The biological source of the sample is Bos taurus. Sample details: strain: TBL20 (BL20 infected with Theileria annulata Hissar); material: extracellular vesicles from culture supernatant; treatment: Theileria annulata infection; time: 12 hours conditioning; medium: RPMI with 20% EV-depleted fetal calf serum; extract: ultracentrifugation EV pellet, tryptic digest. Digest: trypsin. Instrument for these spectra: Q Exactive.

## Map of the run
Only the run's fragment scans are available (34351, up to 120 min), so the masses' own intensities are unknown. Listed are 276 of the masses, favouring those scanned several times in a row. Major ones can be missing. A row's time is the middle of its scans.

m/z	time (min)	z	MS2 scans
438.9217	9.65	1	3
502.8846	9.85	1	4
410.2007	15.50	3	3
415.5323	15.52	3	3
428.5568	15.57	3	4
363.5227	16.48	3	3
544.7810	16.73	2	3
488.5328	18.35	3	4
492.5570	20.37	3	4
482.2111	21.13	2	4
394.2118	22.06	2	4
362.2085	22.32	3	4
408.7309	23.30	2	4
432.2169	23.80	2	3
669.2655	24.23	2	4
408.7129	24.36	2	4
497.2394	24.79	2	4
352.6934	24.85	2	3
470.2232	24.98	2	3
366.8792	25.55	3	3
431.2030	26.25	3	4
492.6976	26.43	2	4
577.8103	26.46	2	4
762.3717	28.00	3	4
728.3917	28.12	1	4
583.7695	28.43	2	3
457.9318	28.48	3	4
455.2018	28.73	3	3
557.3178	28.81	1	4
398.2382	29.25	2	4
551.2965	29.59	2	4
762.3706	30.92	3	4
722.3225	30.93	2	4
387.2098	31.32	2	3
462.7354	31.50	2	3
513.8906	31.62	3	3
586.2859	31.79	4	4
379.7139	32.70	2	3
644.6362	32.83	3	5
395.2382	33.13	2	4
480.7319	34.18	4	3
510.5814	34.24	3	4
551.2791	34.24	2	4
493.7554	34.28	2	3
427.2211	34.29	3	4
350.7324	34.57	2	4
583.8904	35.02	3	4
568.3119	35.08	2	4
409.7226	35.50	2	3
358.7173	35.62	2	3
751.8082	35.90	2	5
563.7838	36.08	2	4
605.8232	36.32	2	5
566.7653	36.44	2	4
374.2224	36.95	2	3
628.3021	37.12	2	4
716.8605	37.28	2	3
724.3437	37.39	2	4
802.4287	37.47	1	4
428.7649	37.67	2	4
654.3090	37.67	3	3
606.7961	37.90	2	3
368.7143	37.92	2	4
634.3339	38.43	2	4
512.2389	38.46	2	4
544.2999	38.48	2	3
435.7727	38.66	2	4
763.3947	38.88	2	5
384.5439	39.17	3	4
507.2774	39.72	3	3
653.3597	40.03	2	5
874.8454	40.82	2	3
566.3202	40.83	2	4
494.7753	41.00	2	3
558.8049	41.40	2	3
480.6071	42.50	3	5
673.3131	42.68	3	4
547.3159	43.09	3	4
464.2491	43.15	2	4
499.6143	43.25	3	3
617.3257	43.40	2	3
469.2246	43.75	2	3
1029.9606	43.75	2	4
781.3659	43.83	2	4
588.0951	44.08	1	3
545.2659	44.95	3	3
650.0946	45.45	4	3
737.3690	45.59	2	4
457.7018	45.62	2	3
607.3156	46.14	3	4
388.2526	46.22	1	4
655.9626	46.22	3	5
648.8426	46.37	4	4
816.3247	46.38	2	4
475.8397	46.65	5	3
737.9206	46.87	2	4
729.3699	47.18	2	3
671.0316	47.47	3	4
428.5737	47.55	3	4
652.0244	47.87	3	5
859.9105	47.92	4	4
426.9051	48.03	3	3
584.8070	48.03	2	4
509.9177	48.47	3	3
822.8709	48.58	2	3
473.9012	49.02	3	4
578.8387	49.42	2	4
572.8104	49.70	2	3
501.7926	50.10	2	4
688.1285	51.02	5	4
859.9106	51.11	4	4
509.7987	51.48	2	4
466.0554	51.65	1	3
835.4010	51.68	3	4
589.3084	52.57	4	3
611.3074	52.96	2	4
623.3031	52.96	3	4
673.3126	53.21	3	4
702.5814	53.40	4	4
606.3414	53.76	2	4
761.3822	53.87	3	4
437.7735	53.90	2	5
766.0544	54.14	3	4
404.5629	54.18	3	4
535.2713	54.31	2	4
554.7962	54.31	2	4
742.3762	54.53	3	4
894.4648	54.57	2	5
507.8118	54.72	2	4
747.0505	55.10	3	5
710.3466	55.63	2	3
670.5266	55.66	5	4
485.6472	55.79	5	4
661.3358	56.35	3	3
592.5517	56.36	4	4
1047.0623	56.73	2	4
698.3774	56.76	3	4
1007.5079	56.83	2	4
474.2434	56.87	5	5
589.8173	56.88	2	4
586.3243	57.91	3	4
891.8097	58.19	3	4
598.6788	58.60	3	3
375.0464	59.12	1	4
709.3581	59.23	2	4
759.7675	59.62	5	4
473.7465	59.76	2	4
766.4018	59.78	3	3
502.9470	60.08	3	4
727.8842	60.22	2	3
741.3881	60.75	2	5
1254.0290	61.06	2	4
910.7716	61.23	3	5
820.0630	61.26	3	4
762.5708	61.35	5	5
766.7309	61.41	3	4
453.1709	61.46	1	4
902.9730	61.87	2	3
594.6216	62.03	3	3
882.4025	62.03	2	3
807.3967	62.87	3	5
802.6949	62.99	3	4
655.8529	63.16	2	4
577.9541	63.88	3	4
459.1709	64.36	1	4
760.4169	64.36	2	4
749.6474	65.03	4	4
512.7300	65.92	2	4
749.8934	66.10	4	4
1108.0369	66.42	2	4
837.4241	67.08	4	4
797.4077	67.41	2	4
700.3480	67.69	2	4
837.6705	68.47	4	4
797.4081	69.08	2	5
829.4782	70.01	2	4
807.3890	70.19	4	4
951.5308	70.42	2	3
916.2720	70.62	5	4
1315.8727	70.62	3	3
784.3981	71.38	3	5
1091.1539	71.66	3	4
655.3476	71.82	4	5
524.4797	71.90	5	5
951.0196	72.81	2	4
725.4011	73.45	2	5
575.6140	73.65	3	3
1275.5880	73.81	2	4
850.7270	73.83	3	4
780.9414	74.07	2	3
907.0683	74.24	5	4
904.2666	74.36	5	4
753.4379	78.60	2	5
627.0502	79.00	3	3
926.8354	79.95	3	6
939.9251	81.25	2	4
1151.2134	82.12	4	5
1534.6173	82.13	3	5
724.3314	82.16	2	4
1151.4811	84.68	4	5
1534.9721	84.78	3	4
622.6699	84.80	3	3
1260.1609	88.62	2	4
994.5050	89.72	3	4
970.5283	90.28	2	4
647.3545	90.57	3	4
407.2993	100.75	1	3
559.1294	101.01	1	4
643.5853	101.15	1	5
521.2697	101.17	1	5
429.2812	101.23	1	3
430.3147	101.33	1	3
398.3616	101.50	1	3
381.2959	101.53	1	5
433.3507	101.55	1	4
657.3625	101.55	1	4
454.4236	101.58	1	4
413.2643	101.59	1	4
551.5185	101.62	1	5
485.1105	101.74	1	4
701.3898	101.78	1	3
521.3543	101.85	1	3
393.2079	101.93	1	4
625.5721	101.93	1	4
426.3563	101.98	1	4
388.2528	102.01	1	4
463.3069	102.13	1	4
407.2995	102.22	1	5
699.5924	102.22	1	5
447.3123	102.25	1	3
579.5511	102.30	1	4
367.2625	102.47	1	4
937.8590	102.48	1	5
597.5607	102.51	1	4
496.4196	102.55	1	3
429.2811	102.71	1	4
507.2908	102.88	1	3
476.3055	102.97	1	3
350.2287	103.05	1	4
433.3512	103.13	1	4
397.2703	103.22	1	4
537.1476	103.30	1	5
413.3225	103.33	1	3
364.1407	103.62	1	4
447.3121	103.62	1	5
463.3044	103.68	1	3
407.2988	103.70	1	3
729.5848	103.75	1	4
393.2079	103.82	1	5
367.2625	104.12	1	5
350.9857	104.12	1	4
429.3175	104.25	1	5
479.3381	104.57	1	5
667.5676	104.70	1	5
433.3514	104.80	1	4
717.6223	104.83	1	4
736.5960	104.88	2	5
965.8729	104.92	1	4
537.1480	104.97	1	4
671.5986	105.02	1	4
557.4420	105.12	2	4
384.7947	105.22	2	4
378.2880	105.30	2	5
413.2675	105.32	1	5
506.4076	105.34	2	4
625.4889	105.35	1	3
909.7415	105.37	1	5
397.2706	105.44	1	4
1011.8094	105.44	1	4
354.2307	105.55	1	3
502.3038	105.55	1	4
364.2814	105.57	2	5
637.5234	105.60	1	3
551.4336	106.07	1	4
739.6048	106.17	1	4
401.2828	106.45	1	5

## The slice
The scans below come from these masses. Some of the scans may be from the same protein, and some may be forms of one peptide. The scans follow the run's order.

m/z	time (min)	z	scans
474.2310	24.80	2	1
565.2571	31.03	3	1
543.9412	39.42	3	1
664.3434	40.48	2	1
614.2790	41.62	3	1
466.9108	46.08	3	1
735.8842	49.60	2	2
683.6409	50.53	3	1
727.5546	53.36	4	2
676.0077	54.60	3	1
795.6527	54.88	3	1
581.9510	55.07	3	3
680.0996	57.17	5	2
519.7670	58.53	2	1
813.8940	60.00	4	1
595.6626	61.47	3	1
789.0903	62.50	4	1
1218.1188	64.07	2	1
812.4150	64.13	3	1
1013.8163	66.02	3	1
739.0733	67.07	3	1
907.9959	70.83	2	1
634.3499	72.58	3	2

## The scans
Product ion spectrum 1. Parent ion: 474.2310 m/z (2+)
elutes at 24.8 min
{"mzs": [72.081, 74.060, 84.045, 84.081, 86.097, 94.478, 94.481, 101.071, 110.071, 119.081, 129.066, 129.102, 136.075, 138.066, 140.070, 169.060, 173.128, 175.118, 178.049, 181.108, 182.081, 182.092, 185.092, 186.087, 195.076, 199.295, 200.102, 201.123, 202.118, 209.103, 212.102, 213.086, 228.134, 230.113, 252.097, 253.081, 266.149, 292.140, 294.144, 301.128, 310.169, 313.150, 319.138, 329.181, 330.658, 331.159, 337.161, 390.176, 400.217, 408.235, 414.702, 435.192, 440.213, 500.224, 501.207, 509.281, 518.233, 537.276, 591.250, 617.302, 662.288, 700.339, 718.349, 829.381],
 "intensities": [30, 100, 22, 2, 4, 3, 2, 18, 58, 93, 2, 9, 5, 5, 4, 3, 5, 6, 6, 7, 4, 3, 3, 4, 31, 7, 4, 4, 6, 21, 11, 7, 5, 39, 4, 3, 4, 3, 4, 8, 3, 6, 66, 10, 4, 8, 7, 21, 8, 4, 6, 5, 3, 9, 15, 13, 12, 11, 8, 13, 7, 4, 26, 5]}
Explained peaks:
- 72.081: Imm-V
- 74.060: a1
- 84.045: Imm-Q-NH3
- 101.071: Imm-Q
- 110.071: Imm-H
- 136.075: Imm-Y
- 173.128: int. TV-CO
- 181.108: int. AH-CO
- 182.081: y1
- 200.102: int. QA
- 201.123: int. TV
- 202.118: a2
- 209.103: int. AH
- 212.102: b2-H2O
- 213.086: b2-NH3
- 228.134: int. VQ
- 230.113: b2
- 301.128: y2-H2O
- 313.150: b3-H2O
- 319.138: y2
- 329.181: int. QTV
- 331.159: b3
- 337.161: int. QAH
- 390.176: y3
- 400.217: int. TVQA
- 414.702: y7-H2O^2
- 500.224: y4-H2O
- 501.207: y4-NH3
- 518.233: y4
- 617.302: y5
- 700.339: y6-H2O
- 718.349: y6
- 829.381: y7-NH3
Top candidate: TQTVQAHY, almost certain

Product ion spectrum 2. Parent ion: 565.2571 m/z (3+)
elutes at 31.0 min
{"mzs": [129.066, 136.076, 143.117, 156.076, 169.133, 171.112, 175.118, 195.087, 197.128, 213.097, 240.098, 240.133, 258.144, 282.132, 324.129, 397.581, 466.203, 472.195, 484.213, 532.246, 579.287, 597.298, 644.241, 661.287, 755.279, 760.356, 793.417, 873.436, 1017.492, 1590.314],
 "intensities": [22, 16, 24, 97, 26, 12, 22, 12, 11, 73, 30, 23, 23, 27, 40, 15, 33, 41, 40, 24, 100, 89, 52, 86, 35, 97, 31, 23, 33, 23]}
Explained peaks:
- 156.076: y1
- 169.133: int. PV-CO
- 195.087: y2-H2O
- 197.128: int. PV
- 213.097: y2
- 324.129: y3-NH3
- 466.203: b5-H2O
- 472.195: y4
- 484.213: b5
- 579.287: b6-H2O
- 597.298: b6
- 644.241: y6
- 755.279: y7-NH3
- 793.417: b8
Top candidate: SGTHTLPVEQGDMQGH, highly likely

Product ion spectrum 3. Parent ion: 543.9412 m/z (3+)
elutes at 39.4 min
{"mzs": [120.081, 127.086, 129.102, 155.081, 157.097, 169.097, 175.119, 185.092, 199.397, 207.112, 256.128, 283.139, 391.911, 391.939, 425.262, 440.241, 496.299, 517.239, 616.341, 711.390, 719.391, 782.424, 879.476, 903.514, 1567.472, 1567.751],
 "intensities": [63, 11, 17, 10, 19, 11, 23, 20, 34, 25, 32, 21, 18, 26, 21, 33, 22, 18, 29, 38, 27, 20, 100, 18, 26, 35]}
Explained peaks:
- 120.081: Imm-F
- 127.086: int. PG-CO
- 155.081: int. PG
- 157.097: int. SP-CO
- 169.097: int. PA
- 175.119: y1
- 185.092: int. SP
- 207.112: a2
- 256.128: int. PAS
- 283.139: int. PGQ
- 425.262: y3
- 440.241: y8^2
- 496.299: y4
- 517.239: b5
- 711.390: y6
- 782.424: y7
- 879.476: y8
Top candidate: FSPGQSFPASQAHLR, almost certain

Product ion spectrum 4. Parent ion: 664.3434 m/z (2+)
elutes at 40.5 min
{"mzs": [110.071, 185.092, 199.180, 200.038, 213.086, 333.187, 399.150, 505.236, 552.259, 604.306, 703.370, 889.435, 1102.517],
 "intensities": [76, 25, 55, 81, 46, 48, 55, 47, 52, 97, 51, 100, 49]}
Explained peaks:
- 185.092: int. PD-CO
- 199.180: a2
- 213.086: int. PD
- 333.187: y3
- 399.150: int. PDGE
- 505.236: y5
- 604.306: y6
- 703.370: y7
- 889.435: y9
Top candidate: ILPDGEVVGDSAR, highly likely

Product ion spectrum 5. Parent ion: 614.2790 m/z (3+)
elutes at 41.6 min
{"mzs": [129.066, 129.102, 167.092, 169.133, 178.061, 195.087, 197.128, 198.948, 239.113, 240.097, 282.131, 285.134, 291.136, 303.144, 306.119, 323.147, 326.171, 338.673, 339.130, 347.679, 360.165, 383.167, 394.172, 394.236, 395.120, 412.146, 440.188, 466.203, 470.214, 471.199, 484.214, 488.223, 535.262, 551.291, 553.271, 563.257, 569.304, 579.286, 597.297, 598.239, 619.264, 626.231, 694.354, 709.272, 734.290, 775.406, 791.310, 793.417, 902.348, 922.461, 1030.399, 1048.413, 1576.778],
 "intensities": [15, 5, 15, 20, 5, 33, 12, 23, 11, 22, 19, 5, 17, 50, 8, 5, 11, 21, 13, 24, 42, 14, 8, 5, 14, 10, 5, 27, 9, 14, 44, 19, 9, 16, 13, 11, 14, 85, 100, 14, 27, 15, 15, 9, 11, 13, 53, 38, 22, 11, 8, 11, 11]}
Relative to scan 2, the neutral mass is about 147.07 Da heavier. Shared peaks include that scan's b5, b6 and b8. Shifted by that mass: scan 2's y1 to 303.144 (y2 here), y2 to 360.165 (y3 here), y4 to 619.264 (y5 here), y6 to 791.310 (y7 here).
Explained peaks:
- 167.092: int. GH-CO
- 169.133: int. PV-CO
- 195.087: int. GH
- 197.128: int. PV
- 239.113: int. TH
- 285.134: y2-H2O
- 303.144: y2
- 323.147: int. QGH
- 326.171: int. PVE
- 338.673: b7-H2O^2
- 347.679: b7^2
- 360.165: y3
- 383.167: b4
- 466.203: b5-H2O
- 470.214: y4-H2O
- 471.199: y4-NH3
- 484.214: b5
- 488.223: y4
- 569.304: a6
- 579.286: b6-H2O
- 597.297: b6
- 619.264: y5
- 694.354: b7
- 734.290: y6
- 775.406: b8-H2O
- 791.310: y7
- 793.417: b8
- 902.348: y8-NH3
- 922.461: b9
- 1030.399: y9-H2O
- 1048.413: y9
Top candidate: SGTHTLPVEQGDMQGHF, almost certain

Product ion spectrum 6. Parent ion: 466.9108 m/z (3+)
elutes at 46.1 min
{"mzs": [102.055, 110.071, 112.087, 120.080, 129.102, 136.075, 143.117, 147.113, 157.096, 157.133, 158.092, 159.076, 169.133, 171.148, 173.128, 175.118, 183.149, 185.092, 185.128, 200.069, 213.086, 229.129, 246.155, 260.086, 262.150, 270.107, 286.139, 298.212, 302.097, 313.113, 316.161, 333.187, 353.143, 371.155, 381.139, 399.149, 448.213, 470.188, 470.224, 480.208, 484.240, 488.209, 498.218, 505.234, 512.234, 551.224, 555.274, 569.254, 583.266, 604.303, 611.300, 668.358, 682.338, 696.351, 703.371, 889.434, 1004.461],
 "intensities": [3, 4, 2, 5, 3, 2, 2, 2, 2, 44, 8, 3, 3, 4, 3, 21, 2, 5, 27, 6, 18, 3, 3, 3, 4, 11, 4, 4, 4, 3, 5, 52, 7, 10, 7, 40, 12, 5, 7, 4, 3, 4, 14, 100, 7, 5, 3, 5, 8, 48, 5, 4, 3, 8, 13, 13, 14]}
Compared with scan 4, the neutral mass is about 71.04 Da heavier. Recurring here: scan 4's y3, y5, y6, y7 and y9.
Explained peaks:
- 102.055: Imm-E
- 112.087: Imm-R-NH3
- 129.102: int. VG-CO
- 157.096: int. VG
- 157.133: a2
- 158.092: y1-NH3
- 159.076: int. SA
- 175.118: y1
- 185.092: int. PD-CO
- 185.128: b2
- 213.086: int. PD
- 229.129: y2-NH3
- 246.155: y2
- 260.086: int. GDS
- 270.107: int. PDG
- 286.139: int. GEV
- 298.212: b3
- 302.097: int. DGE
- 316.161: y3-NH3
- 333.187: y3
- 399.149: int. PDGE
- 448.213: y4
- 488.209: y5-NH3
- 498.218: int. PDGEV
- 505.234: y5
- 604.303: y6
- 668.358: a7
- 696.351: b7
- 703.371: y7
- 889.434: y9
- 1004.461: y10
Top candidate: AILPDGEVVGDSAR, almost certain

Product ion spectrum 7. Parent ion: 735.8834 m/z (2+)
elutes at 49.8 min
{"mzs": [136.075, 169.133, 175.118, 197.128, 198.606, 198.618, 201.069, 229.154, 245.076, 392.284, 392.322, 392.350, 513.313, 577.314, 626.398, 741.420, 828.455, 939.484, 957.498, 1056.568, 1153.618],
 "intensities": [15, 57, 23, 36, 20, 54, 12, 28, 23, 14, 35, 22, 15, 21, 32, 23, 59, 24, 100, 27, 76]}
Explained peaks:
- 169.133: int. VP-CO
- 175.118: y1
- 197.128: int. VP
- 201.069: b2-H2O
- 513.313: y5
- 577.314: y11^2
- 626.398: y6
- 741.420: y7
- 828.455: y8
- 939.484: y9-H2O
- 957.498: y9
- 1056.568: y10
- 1153.618: y11
Top candidate: MSVPVESDIAPVAR, almost certain

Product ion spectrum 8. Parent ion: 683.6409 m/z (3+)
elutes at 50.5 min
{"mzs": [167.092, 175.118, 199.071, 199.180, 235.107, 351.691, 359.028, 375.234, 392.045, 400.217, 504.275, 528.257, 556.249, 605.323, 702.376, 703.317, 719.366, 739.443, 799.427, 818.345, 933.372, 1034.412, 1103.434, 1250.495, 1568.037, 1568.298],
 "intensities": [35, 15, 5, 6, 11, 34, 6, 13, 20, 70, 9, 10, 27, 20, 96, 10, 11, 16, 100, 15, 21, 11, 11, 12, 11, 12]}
Explained peaks:
- 175.118: y1
- 351.691: y6^2
- 375.234: y3
- 400.217: y7^2
- 504.275: y4
- 528.257: a4
- 556.249: b4
- 605.323: y5
- 702.376: y6
- 703.317: b5
- 799.427: y7
- 818.345: b6
- 933.372: b7
- 1034.412: b8
- 1103.434: b9-H2O
- 1250.495: b10
Top candidate: [Carbamidomethyl]-DFVHFDDTSEPPTETVR, about even; else DFVH[Carbamidomethyl]FDDTSEPPTETVR, less likely
Localization is not certain.

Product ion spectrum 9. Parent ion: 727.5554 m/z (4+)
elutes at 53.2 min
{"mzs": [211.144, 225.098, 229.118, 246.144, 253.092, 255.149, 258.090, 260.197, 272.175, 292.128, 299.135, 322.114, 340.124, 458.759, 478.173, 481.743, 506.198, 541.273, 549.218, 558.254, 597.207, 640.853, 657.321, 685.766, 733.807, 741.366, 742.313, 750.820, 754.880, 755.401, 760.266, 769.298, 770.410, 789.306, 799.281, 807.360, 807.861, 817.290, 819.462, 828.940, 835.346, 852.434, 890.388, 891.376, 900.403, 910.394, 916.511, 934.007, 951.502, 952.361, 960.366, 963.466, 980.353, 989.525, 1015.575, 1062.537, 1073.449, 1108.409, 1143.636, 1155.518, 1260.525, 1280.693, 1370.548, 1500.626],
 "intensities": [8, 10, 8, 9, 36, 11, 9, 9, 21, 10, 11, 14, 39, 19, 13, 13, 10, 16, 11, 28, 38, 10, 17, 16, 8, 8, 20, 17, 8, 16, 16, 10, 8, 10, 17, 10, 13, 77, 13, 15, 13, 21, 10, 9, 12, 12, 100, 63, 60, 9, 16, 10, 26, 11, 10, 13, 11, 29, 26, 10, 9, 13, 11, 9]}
Explained peaks:
- 225.098: a2
- 229.118: y2-NH3
- 246.144: y2
- 253.092: b2
- 322.114: b3-H2O
- 340.124: b3
- 478.173: int. PC[Carbamidomethyl]YG
- 541.273: y5
- 597.207: b5
- 742.313: y13-NH3^2
- 750.820: y13^2
- 760.266: b6
- 769.298: int. PC[Carbamidomethyl]YGYQ
- 799.281: b7-H2O
- 807.360: y14^2
- 807.861: y14^2 isotope
- 817.290: b7
- 835.346: b20^3
- 890.388: y8
- 900.403: y15^2
- 952.361: a8
- 980.353: b8
- 1108.409: b9
- 1155.518: y10
- 1500.626: y13
Top candidate: DHSPC[Carbamidomethyl]YGYQWLSEEHQDAYHSANL, almost certain

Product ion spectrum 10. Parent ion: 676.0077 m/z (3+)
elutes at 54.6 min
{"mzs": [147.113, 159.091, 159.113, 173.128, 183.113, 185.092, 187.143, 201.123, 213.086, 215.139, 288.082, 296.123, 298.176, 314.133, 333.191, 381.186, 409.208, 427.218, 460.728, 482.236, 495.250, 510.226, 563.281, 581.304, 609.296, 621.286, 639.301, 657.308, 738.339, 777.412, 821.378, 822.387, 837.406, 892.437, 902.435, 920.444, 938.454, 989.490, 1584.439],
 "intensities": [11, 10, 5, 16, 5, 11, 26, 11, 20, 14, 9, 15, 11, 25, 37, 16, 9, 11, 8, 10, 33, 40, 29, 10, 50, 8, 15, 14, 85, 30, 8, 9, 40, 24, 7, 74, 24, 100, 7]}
Explained peaks:
- 147.113: y1
- 159.091: Imm-W
- 173.128: int. VT-CO
- 183.113: int. VT-H2O
- 185.092: int. PD-CO
- 187.143: int. TI-CO
- 201.123: int. VT
- 213.086: int. PD
- 215.139: int. TI
- 296.123: int. PDT-H2O
- 298.176: int. TVP
- 314.133: int. PDT
- 333.191: y2
- 381.186: b4
- 427.218: int. PDTI
- 460.728: b9-H2O^2
- 482.236: a5
- 495.250: y8^2
- 510.226: b5
- 563.281: y4
- 581.304: a6
- 609.296: b6
- 657.308: int. PDTITE
- 738.339: b7
- 777.412: y6
- 837.406: b8
- 892.437: y7
- 920.444: b9-H2O
- 938.454: b9
- 989.490: y8
Top candidate: SGVHEVEVTVPDTITEWK, almost certain

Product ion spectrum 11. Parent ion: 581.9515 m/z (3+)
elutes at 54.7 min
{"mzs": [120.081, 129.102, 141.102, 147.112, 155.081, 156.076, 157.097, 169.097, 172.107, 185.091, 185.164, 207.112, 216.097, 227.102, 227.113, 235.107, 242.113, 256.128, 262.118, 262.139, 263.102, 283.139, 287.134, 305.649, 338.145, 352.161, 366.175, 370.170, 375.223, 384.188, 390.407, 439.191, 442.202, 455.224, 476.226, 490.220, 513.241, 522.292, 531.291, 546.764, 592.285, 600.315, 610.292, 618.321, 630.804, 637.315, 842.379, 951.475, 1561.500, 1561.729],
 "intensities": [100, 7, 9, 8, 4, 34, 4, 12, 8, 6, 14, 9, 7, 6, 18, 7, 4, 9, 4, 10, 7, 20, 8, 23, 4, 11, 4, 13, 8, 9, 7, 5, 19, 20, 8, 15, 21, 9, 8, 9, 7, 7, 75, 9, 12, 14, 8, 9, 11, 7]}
Explained peaks:
- 120.081: Imm-F
- 129.102: a2
- 141.102: int. PA-CO
- 155.081: int. PG
- 156.076: y1
- 157.097: b2
- 169.097: int. PA
- 185.091: int. SP
- 207.112: int. FS-CO
- 216.097: int. QS
- 227.113: y2
- 235.107: int. FS
- 242.113: int. SPG
- 256.128: int. PAS
- 262.118: int. NF
- 283.139: int. PGQ
- 287.134: int. ASQ
- 305.649: y6^2
- 338.145: y3-NH3
- 370.170: int. SPGQ
- 384.188: int. PASQ
- 442.202: y4
- 455.224: int. PASQA
- 513.241: y5
- 531.291: b5
- 592.285: y6-H2O
- 600.315: b6-H2O
- 610.292: y6
- 618.321: b6
Top candidate: VGLNFSPGQSFPASQAH, almost certain

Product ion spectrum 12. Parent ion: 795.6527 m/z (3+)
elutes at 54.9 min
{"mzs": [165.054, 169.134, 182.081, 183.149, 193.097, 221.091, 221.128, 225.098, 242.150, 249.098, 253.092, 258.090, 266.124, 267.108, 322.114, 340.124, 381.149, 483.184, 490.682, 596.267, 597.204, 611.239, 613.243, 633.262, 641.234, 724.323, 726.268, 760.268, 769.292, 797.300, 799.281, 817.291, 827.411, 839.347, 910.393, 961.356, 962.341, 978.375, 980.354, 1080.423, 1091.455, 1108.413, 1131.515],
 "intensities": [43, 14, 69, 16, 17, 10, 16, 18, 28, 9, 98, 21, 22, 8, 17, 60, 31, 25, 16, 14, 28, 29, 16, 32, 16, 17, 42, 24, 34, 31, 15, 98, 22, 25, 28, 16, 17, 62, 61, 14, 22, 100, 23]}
Relative to scan 9, this peptide measures about 522.26 Da lighter. Shared peaks include that scan's b2, b3, b5, b6, b7, b8 and b9. Shifted by that mass: that scan's y10 to 633.262 (y5 here), y13 to 978.375 (y8 here).
Explained peaks:
- 182.081: y1
- 193.097: int. YG-CO
- 221.091: int. YG
- 225.098: a2
- 249.098: int. EH-H2O
- 253.092: b2
- 258.090: int. PC[Carbamidomethyl]
- 266.124: int. HQ
- 267.108: int. EH
- 322.114: b3-H2O
- 340.124: b3
- 381.149: int. HQD
- 483.184: int. SEEH
- 490.682: b8^2
- 597.204: b5
- 633.262: y5
- 641.234: int. PC[Carbamidomethyl]YGY
- 760.268: b6
- 769.292: int. PC[Carbamidomethyl]YGYQ
- 799.281: b7-H2O
- 817.291: b7
- 961.356: y8-NH3
- 962.341: b8-H2O
- 978.375: y8
- 980.354: b8
- 1080.423: a9
- 1091.455: y9
- 1108.413: b9
Top candidate: DHSPC[Carbamidomethyl]YGYQWLSEEHQDAY, almost certain

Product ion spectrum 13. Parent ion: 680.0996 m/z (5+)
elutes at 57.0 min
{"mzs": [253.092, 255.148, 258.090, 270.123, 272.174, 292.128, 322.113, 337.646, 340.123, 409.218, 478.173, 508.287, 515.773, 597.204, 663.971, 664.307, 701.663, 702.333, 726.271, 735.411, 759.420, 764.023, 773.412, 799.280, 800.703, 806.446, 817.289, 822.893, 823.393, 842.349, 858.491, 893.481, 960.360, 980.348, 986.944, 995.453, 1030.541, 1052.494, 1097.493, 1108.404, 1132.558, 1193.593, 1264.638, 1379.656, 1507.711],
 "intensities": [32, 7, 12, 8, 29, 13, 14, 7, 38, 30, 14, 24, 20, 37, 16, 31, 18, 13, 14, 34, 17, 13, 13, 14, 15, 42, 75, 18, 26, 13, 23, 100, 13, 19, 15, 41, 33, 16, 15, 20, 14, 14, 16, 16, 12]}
Relative to scan 9, this peptide measures about 489.27 Da heavier. Shared peaks include that scan's b2, b3, b5, b7, b8 and b9. Moved by the same mass, divided by the ion's charge: scan 9's y2 to 735.411 (y6 here), y5 to 1030.541 (y9 here), y8 to 1379.656 (y12 here), y13^2 to 995.453 (y17^2 here).
Explained peaks:
- 253.092: b2
- 258.090: int. PC[Carbamidomethyl]
- 292.128: int. YQ
- 322.113: b3-H2O
- 340.123: b3
- 409.218: y3
- 478.173: int. PC[Carbamidomethyl]YG
- 508.287: y4
- 515.773: y9^2
- 597.204: b5
- 663.971: y17^3
- 664.307: y17^3 isotope
- 701.663: y18^3
- 735.411: y6
- 799.280: b7-H2O
- 806.446: y7
- 817.289: b7
- 822.893: y14^2
- 823.393: y14^2 isotope
- 893.481: y8
- 980.348: b8
- 986.944: y17-NH3^2
- 995.453: y17^2
- 1030.541: y9
- 1108.404: b9
- 1193.593: y10
- 1264.638: y11
- 1379.656: y12
- 1507.711: y13
Top candidate: DHSPC[Carbamidomethyl]YGYQWLSEEHQDAYHSANLVFSR, almost certain

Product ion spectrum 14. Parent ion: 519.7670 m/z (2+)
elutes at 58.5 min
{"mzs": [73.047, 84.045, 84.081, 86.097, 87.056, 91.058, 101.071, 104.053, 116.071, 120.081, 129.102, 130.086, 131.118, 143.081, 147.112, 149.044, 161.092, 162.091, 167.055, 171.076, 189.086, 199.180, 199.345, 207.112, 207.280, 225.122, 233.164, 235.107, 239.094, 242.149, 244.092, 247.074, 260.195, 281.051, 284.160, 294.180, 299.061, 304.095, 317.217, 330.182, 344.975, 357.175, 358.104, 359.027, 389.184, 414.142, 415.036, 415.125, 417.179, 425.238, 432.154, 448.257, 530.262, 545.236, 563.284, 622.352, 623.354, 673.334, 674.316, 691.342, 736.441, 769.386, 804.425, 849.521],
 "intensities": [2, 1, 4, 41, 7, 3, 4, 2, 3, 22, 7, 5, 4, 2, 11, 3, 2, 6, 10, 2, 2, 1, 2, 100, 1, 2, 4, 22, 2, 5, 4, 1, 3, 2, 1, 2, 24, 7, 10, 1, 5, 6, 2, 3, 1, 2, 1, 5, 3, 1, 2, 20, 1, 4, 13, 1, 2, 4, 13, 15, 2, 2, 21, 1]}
Explained peaks:
- 84.045: Imm-Q-NH3
- 84.081: Imm-K-NH3
- 86.097: Imm-L/I
- 101.071: Imm-Q
- 104.053: Imm-M
- 120.081: Imm-F
- 129.102: y1-H2O
- 130.086: y1-NH3
- 147.112: y1
- 207.112: a2
- 235.107: b2
- 242.149: int. LQ
- 244.092: int. QD
- 247.074: int. DM
- 260.195: y2
- 304.095: int. DMG
- 317.217: y3
- 330.182: b3-H2O
- 357.175: int. LQD
- 417.179: int. DMGL
- 432.154: int. QDMG
- 448.257: y4
- 563.284: y5
- 673.334: y6-H2O
- 674.316: y6-NH3
- 691.342: y6
- 804.425: y7
Top candidate: SFLQDMGLK, almost certain

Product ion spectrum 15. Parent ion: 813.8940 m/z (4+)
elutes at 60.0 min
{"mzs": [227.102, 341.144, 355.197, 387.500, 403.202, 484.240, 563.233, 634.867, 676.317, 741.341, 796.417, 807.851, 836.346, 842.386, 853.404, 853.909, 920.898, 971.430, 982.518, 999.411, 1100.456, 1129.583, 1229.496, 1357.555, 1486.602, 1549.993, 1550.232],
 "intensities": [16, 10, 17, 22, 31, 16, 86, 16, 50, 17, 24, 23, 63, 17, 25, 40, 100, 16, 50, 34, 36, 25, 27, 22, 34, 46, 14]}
Explained peaks:
- 227.102: int. PE
- 355.197: int. PEK
- 403.202: y4
- 484.240: int. PEKE
- 563.233: y5
- 676.317: y6
- 741.341: int. PEKEQE
- 796.417: b8-H2O
- 807.851: y13^2
- 836.346: y7
- 920.898: y15^2
- 982.518: b10
- 999.411: y8
- 1100.456: y9
- 1129.583: b11
- 1229.496: y10
- 1357.555: y11
- 1486.602: y12
Top candidate: VSVQLEASPAFLAVPEKEQETYC[Carbamidomethyl]IC[Carbamidomethyl]GNGR, highly likely

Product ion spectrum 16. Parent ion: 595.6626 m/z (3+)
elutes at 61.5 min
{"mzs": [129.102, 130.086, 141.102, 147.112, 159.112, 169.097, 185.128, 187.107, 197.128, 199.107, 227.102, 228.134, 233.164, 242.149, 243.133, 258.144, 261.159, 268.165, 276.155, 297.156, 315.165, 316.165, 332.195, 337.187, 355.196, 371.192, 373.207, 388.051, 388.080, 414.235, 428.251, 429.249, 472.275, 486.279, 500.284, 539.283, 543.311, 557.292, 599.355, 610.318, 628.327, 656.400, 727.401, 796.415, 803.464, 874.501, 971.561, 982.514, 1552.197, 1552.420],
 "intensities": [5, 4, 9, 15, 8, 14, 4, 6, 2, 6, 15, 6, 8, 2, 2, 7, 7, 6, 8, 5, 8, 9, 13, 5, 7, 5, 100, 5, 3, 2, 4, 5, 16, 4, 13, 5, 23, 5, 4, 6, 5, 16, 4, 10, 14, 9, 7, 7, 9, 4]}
Explained peaks:
- 129.102: y1-H2O
- 130.086: y1-NH3
- 147.112: y1
- 159.112: a2
- 169.097: b2-H2O
- 185.128: int. LA
- 187.107: b2
- 197.128: int. VP
- 199.107: int. PE-CO
- 227.102: int. PE
- 228.134: int. VQ
- 233.164: int. FL-CO
- 242.149: int. QL
- 243.133: int. LE
- 258.144: y2-H2O
- 261.159: int. FL
- 268.165: b3-H2O
- 276.155: y2
- 297.156: int. SVQ-H2O
- 315.165: int. SVQ
- 316.165: int. PAF
- 332.195: int. AFL
- 355.196: y3-H2O
- 371.192: int. QLE
- 373.207: y3
- 414.235: b4
- 428.251: int. SVQL
- 429.249: int. PAFL
- 472.275: y4
- 486.279: y9^2
- 500.284: int. PAFLA
- 543.311: y5
- 599.355: int. PAFLAV
- 656.400: y6
- 727.401: b7
- 796.415: b8-H2O
- 803.464: y7
- 874.501: y8
- 971.561: y9
- 982.514: b10
Top candidate: VSVQLEASPAFLAVPEK, almost certain

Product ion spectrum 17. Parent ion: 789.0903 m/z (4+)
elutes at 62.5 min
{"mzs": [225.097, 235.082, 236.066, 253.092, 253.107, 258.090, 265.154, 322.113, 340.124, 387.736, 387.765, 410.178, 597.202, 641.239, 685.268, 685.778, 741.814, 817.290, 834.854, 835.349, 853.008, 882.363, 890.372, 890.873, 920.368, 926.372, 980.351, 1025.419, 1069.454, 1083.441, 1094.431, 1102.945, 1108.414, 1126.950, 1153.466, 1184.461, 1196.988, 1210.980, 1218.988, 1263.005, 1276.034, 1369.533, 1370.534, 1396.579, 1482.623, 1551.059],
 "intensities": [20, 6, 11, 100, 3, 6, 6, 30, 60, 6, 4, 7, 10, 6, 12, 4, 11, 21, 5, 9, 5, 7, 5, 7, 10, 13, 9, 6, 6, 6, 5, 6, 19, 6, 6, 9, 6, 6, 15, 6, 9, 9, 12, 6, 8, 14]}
Against scan 13, the neutral mass is about 243.13 Da lighter. The peaks in common include scan 13's b2, b3, b5, b7, b8 and b9. Moved by the same mass: scan 13's y4 to 265.154 (y2 here).
Explained peaks:
- 225.097: a2
- 235.082: b2-H2O
- 253.092: b2
- 258.090: int. PC[Carbamidomethyl]
- 265.154: y2
- 322.113: b3-H2O
- 340.124: b3
- 410.178: int. HSAN
- 597.202: b5
- 641.239: int. PC[Carbamidomethyl]YGY
- 817.290: b7
- 980.351: b8
- 1108.414: b9
Top candidate: DHSPC[Carbamidomethyl]YGYQWLSEEHQDAYHSANLVF, highly likely

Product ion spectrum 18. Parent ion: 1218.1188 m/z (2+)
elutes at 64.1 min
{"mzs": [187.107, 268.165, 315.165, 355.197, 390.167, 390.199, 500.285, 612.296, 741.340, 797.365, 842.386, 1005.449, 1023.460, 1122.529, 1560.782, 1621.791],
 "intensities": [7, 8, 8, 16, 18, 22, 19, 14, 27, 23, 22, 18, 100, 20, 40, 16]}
Relative to scan 16, this peptide measures about 650.26 Da heavier. The peaks in common include that scan's b2. Moved by the same mass: that scan's y1 to 797.365 (y6 here), y3 to 1023.460 (y8 here), y4 to 1122.529 (y9 here).
Explained peaks:
- 187.107: b2
- 268.165: b3-H2O
- 315.165: int. SVQ
- 355.197: int. PEK
- 500.285: int. PAFLA
- 612.296: int. PEKEQ
- 741.340: int. PEKEQE
- 797.365: y6
- 1005.449: y8-H2O
- 1023.460: y8
- 1122.529: y9
Top candidate: VSVQLEASPAFLAVPEKEQETY, about even

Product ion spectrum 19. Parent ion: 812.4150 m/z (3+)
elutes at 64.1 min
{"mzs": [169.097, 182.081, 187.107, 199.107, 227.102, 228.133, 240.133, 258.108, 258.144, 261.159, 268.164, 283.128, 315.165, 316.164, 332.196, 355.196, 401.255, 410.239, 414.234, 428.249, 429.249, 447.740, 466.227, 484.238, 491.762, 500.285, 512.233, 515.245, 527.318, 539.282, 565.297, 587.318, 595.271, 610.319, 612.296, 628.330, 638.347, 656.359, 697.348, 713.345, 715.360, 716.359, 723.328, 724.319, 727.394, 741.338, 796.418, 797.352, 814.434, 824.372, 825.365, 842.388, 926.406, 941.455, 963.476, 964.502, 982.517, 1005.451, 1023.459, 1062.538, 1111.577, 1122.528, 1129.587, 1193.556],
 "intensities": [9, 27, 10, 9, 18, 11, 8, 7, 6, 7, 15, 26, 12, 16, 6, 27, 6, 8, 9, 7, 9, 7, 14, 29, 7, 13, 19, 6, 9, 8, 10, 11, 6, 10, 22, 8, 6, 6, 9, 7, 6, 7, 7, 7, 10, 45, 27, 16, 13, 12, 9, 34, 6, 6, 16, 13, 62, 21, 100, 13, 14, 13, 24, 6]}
Relative to scan 16, the neutral mass is about 650.26 Da heavier. Recurring here: that scan's b2, b4, b7 and b10. Shifted by that mass: scan 16's y2 to 926.406 (y7 here), y3 to 1023.459 (y8 here), y4 to 1122.528 (y9 here), y5 to 1193.556 (y10 here).
Explained peaks:
- 169.097: b2-H2O
- 182.081: y1
- 187.107: b2
- 199.107: int. PE-CO
- 227.102: int. PE
- 228.133: int. VQ
- 240.133: int. EK-H2O
- 258.108: int. EQ
- 258.144: int. EK
- 261.159: int. FL
- 268.164: b3-H2O
- 283.128: y2
- 315.165: int. SVQ
- 316.164: int. PAF
- 332.196: int. AFL
- 355.196: int. PEK
- 414.234: b4
- 428.249: int. SVQL
- 429.249: int. PAFL
- 484.238: int. PEKE
- 500.285: int. PAFLA
- 512.233: y8^2
- 515.245: int. EKEQ
- 527.318: b5
- 612.296: int. PEKEQ
- 638.347: b6-H2O
- 656.359: b6
- 727.394: b7
- 741.338: int. PEKEQE
- 796.418: b8-H2O
- 814.434: b8
- 926.406: y7
- 964.502: b10-H2O
- 982.517: b10
- 1005.451: y8-H2O
- 1023.459: y8
- 1111.577: b11-H2O
- 1122.528: y9
- 1129.587: b11
- 1193.556: y10
Top candidate: VSVQLEASPAFLAVPEKEQETY, almost certain

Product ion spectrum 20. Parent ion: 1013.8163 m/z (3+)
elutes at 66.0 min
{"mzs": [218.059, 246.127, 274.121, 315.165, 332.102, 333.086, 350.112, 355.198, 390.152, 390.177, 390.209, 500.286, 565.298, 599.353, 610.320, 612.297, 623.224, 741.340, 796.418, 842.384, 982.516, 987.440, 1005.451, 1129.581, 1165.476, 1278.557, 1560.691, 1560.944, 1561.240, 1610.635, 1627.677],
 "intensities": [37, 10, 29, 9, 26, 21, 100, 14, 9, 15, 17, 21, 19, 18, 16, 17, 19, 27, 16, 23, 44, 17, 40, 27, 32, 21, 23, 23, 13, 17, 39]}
Against scan 15, the neutral mass is about 213.12 Da lighter. Recurring here: that scan's b10 and b11. Moved by the same mass: scan 15's y5 to 350.112 (y3 here), y7 to 623.224 (y5 here).
Explained peaks:
- 315.165: int. SVQ
- 332.102: y3-H2O
- 333.086: y3-NH3
- 350.112: y3
- 355.198: int. PEK
- 500.286: int. PAFLA
- 599.353: int. PAFLAV
- 612.297: int. PEKEQ
- 623.224: y5
- 741.340: int. PEKEQE
- 796.418: b8-H2O
- 982.516: b10
- 1129.581: b11
- 1610.635: y13-NH3
- 1627.677: y13
Top candidate: VSVQLEASPAFLAVPEKEQETYC[Carbamidomethyl]IC[Carbamidomethyl]GN, about even

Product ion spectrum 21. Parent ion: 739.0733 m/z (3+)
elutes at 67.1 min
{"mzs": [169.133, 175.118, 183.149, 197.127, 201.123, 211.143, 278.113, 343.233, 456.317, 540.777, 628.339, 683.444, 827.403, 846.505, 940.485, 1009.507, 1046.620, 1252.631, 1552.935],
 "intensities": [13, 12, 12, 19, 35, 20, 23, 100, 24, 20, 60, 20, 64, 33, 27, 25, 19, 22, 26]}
Explained peaks:
- 169.133: int. PV-CO
- 183.149: int. LP-CO
- 197.127: int. PV
- 201.123: int. LS
- 211.143: int. LP
- 278.113: int. YN
- 343.233: y3
- 456.317: y4
- 540.777: b10-H2O^2
- 683.444: y6
- 827.403: b7
- 846.505: y7
- 940.485: b8
- 1009.507: b9-H2O
- 1046.620: y9
- 1252.631: b12-H2O
Top candidate: LMRPEAELSAATVYNLLPVK, highly likely

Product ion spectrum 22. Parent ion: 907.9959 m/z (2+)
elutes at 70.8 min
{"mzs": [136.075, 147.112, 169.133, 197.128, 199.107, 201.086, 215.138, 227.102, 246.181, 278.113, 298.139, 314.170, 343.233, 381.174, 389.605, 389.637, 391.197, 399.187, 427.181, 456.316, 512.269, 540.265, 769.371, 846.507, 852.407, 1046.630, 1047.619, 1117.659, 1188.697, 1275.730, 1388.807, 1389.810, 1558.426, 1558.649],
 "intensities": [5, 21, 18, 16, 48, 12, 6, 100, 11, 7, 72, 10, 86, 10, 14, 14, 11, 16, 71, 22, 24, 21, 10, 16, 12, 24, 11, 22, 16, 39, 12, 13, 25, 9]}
Against scan 21, this peptide measures about 400.22 Da lighter. The peaks in common include scan 21's y3, y4, y7 and y9. Shifted by that mass: scan 21's b7 to 427.181 (b4 here), b8 to 540.265 (b5 here).
Explained peaks:
- 136.075: Imm-Y
- 147.112: y1
- 169.133: int. PV-CO
- 197.128: int. PV
- 199.107: a2
- 201.086: int. EA
- 227.102: b2
- 246.181: y2
- 278.113: int. YN
- 298.139: b3
- 314.170: int. AEL
- 343.233: y3
- 391.197: int. YNL
- 399.187: a4
- 427.181: b4
- 456.316: y4
- 512.269: a5
- 540.265: b5
- 769.371: b8
- 846.507: y7
- 852.407: b9-H2O
- 1046.630: y9
- 1117.659: y10
- 1188.697: y11
- 1275.730: y12
- 1388.807: y13
- 1389.810: y13 isotope
Top candidate: PEAELSAATVYNLLPVK, almost certain

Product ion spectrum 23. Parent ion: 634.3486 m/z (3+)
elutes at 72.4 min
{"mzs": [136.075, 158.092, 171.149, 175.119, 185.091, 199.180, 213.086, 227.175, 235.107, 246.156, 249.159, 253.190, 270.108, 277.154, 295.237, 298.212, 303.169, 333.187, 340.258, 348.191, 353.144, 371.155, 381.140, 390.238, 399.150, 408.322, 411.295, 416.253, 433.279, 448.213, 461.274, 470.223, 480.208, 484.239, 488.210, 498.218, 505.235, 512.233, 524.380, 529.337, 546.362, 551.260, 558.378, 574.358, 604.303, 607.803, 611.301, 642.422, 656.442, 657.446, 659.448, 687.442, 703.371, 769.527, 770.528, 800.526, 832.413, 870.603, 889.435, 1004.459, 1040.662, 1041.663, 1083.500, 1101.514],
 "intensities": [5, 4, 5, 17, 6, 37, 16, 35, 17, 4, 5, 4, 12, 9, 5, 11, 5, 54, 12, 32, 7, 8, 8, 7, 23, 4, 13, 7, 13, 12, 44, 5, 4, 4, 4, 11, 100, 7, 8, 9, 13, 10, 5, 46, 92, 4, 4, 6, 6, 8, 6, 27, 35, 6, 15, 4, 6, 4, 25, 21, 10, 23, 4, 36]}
Compared with scan 6, this peptide measures about 502.31 Da heavier. Recurring here: that scan's y2, y3, y4, y5, y6, y7, y9 and y10. Moved by the same mass: that scan's b2 to 687.442 (b6 here), b3 to 800.526 (b7 here).
Explained peaks:
- 136.075: Imm-Y
- 158.092: y1-NH3
- 175.119: y1
- 185.091: int. PD-CO
- 199.180: a2
- 213.086: int. PD
- 227.175: b2
- 235.107: int. YA
- 246.156: y2
- 249.159: int. IY-CO
- 270.108: int. PDG
- 277.154: int. IY
- 298.212: int. AIL
- 333.187: y3
- 340.258: b3
- 348.191: int. IYA
- 390.238: int. LIY
- 399.150: int. PDGE
- 448.213: y4
- 461.274: int. LIYA
- 488.210: y5-NH3
- 498.218: int. PDGEV
- 505.235: y5
- 546.362: a5
- 551.260: y11^2
- 574.358: b5
- 604.303: y6
- 607.803: y12^2
- 659.448: a6
- 687.442: b6
- 703.371: y7
- 800.526: b7
- 832.413: y8
- 889.435: y9
- 1004.459: y10
- 1083.500: y11-H2O
- 1101.514: y11
Top candidate: LLIYAILPDGEVVGDSAR, almost certain

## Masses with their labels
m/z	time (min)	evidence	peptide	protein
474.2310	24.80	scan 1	TQTVQAHY	A2M
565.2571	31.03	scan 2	SGTHTLPVEQGDMQGH	A2M
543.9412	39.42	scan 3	FSPGQSFPASQAHLR	A2M
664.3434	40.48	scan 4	ILPDGEVVGDSAR	A2M
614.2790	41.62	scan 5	SGTHTLPVEQGDMQGHF	A2M
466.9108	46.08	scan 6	AILPDGEVVGDSAR	A2M
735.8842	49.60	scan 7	MSVPVESDIAPVAR	A2M
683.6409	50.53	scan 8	[Carbamidomethyl]-DFVHFDDTSEPPTETVR (uncertain)	A2M, if the peptide is right
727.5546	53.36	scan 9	DHSPC[Carbamidomethyl]YGYQWLSEEHQDAYHSANL	A2M
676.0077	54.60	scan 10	SGVHEVEVTVPDTITEWK	A2M
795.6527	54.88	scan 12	DHSPC[Carbamidomethyl]YGYQWLSEEHQDAY	A2M
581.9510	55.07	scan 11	VGLNFSPGQSFPASQAH	A2M
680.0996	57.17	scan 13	DHSPC[Carbamidomethyl]YGYQWLSEEHQDAYHSANLVFSR	A2M
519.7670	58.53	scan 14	SFLQDMGLK	A2M
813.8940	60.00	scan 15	VSVQLEASPAFLAVPEKEQETYC[Carbamidomethyl]IC[Carbamidomethyl]GNGR	A2M
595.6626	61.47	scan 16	VSVQLEASPAFLAVPEK	A2M
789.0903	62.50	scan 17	DHSPC[Carbamidomethyl]YGYQWLSEEHQDAYHSANLVF	A2M
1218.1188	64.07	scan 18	VSVQLEASPAFLAVPEKEQETY (uncertain)	A2M, if the peptide is right
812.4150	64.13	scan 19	VSVQLEASPAFLAVPEKEQETY	A2M
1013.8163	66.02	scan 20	VSVQLEASPAFLAVPEKEQETYC[Carbamidomethyl]IC[Carbamidomethyl]GN (uncertain)	A2M, if the peptide is right
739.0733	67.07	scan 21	LMRPEAELSAATVYNLLPVK	A2M
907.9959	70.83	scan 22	PEAELSAATVYNLLPVK	A2M
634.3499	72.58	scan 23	LLIYAILPDGEVVGDSAR	A2M

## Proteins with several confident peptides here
- Scans 1, 2, 3, 4, 5, 6, 7, 9, 10, 11, 12, 13, 14, 15, 16, 17, 19, 21, 22 and 23: 20 peptides of Alpha-2-macroglobulin (A2M, Q7SIH1). These scans cover residues 427-454, 473-480, 508-524, 526-557, 568-586, 606-625, 670-678, 751-768 and 826-854 of its 1510 residues. Scans 8, 18 and 20 may belong here too.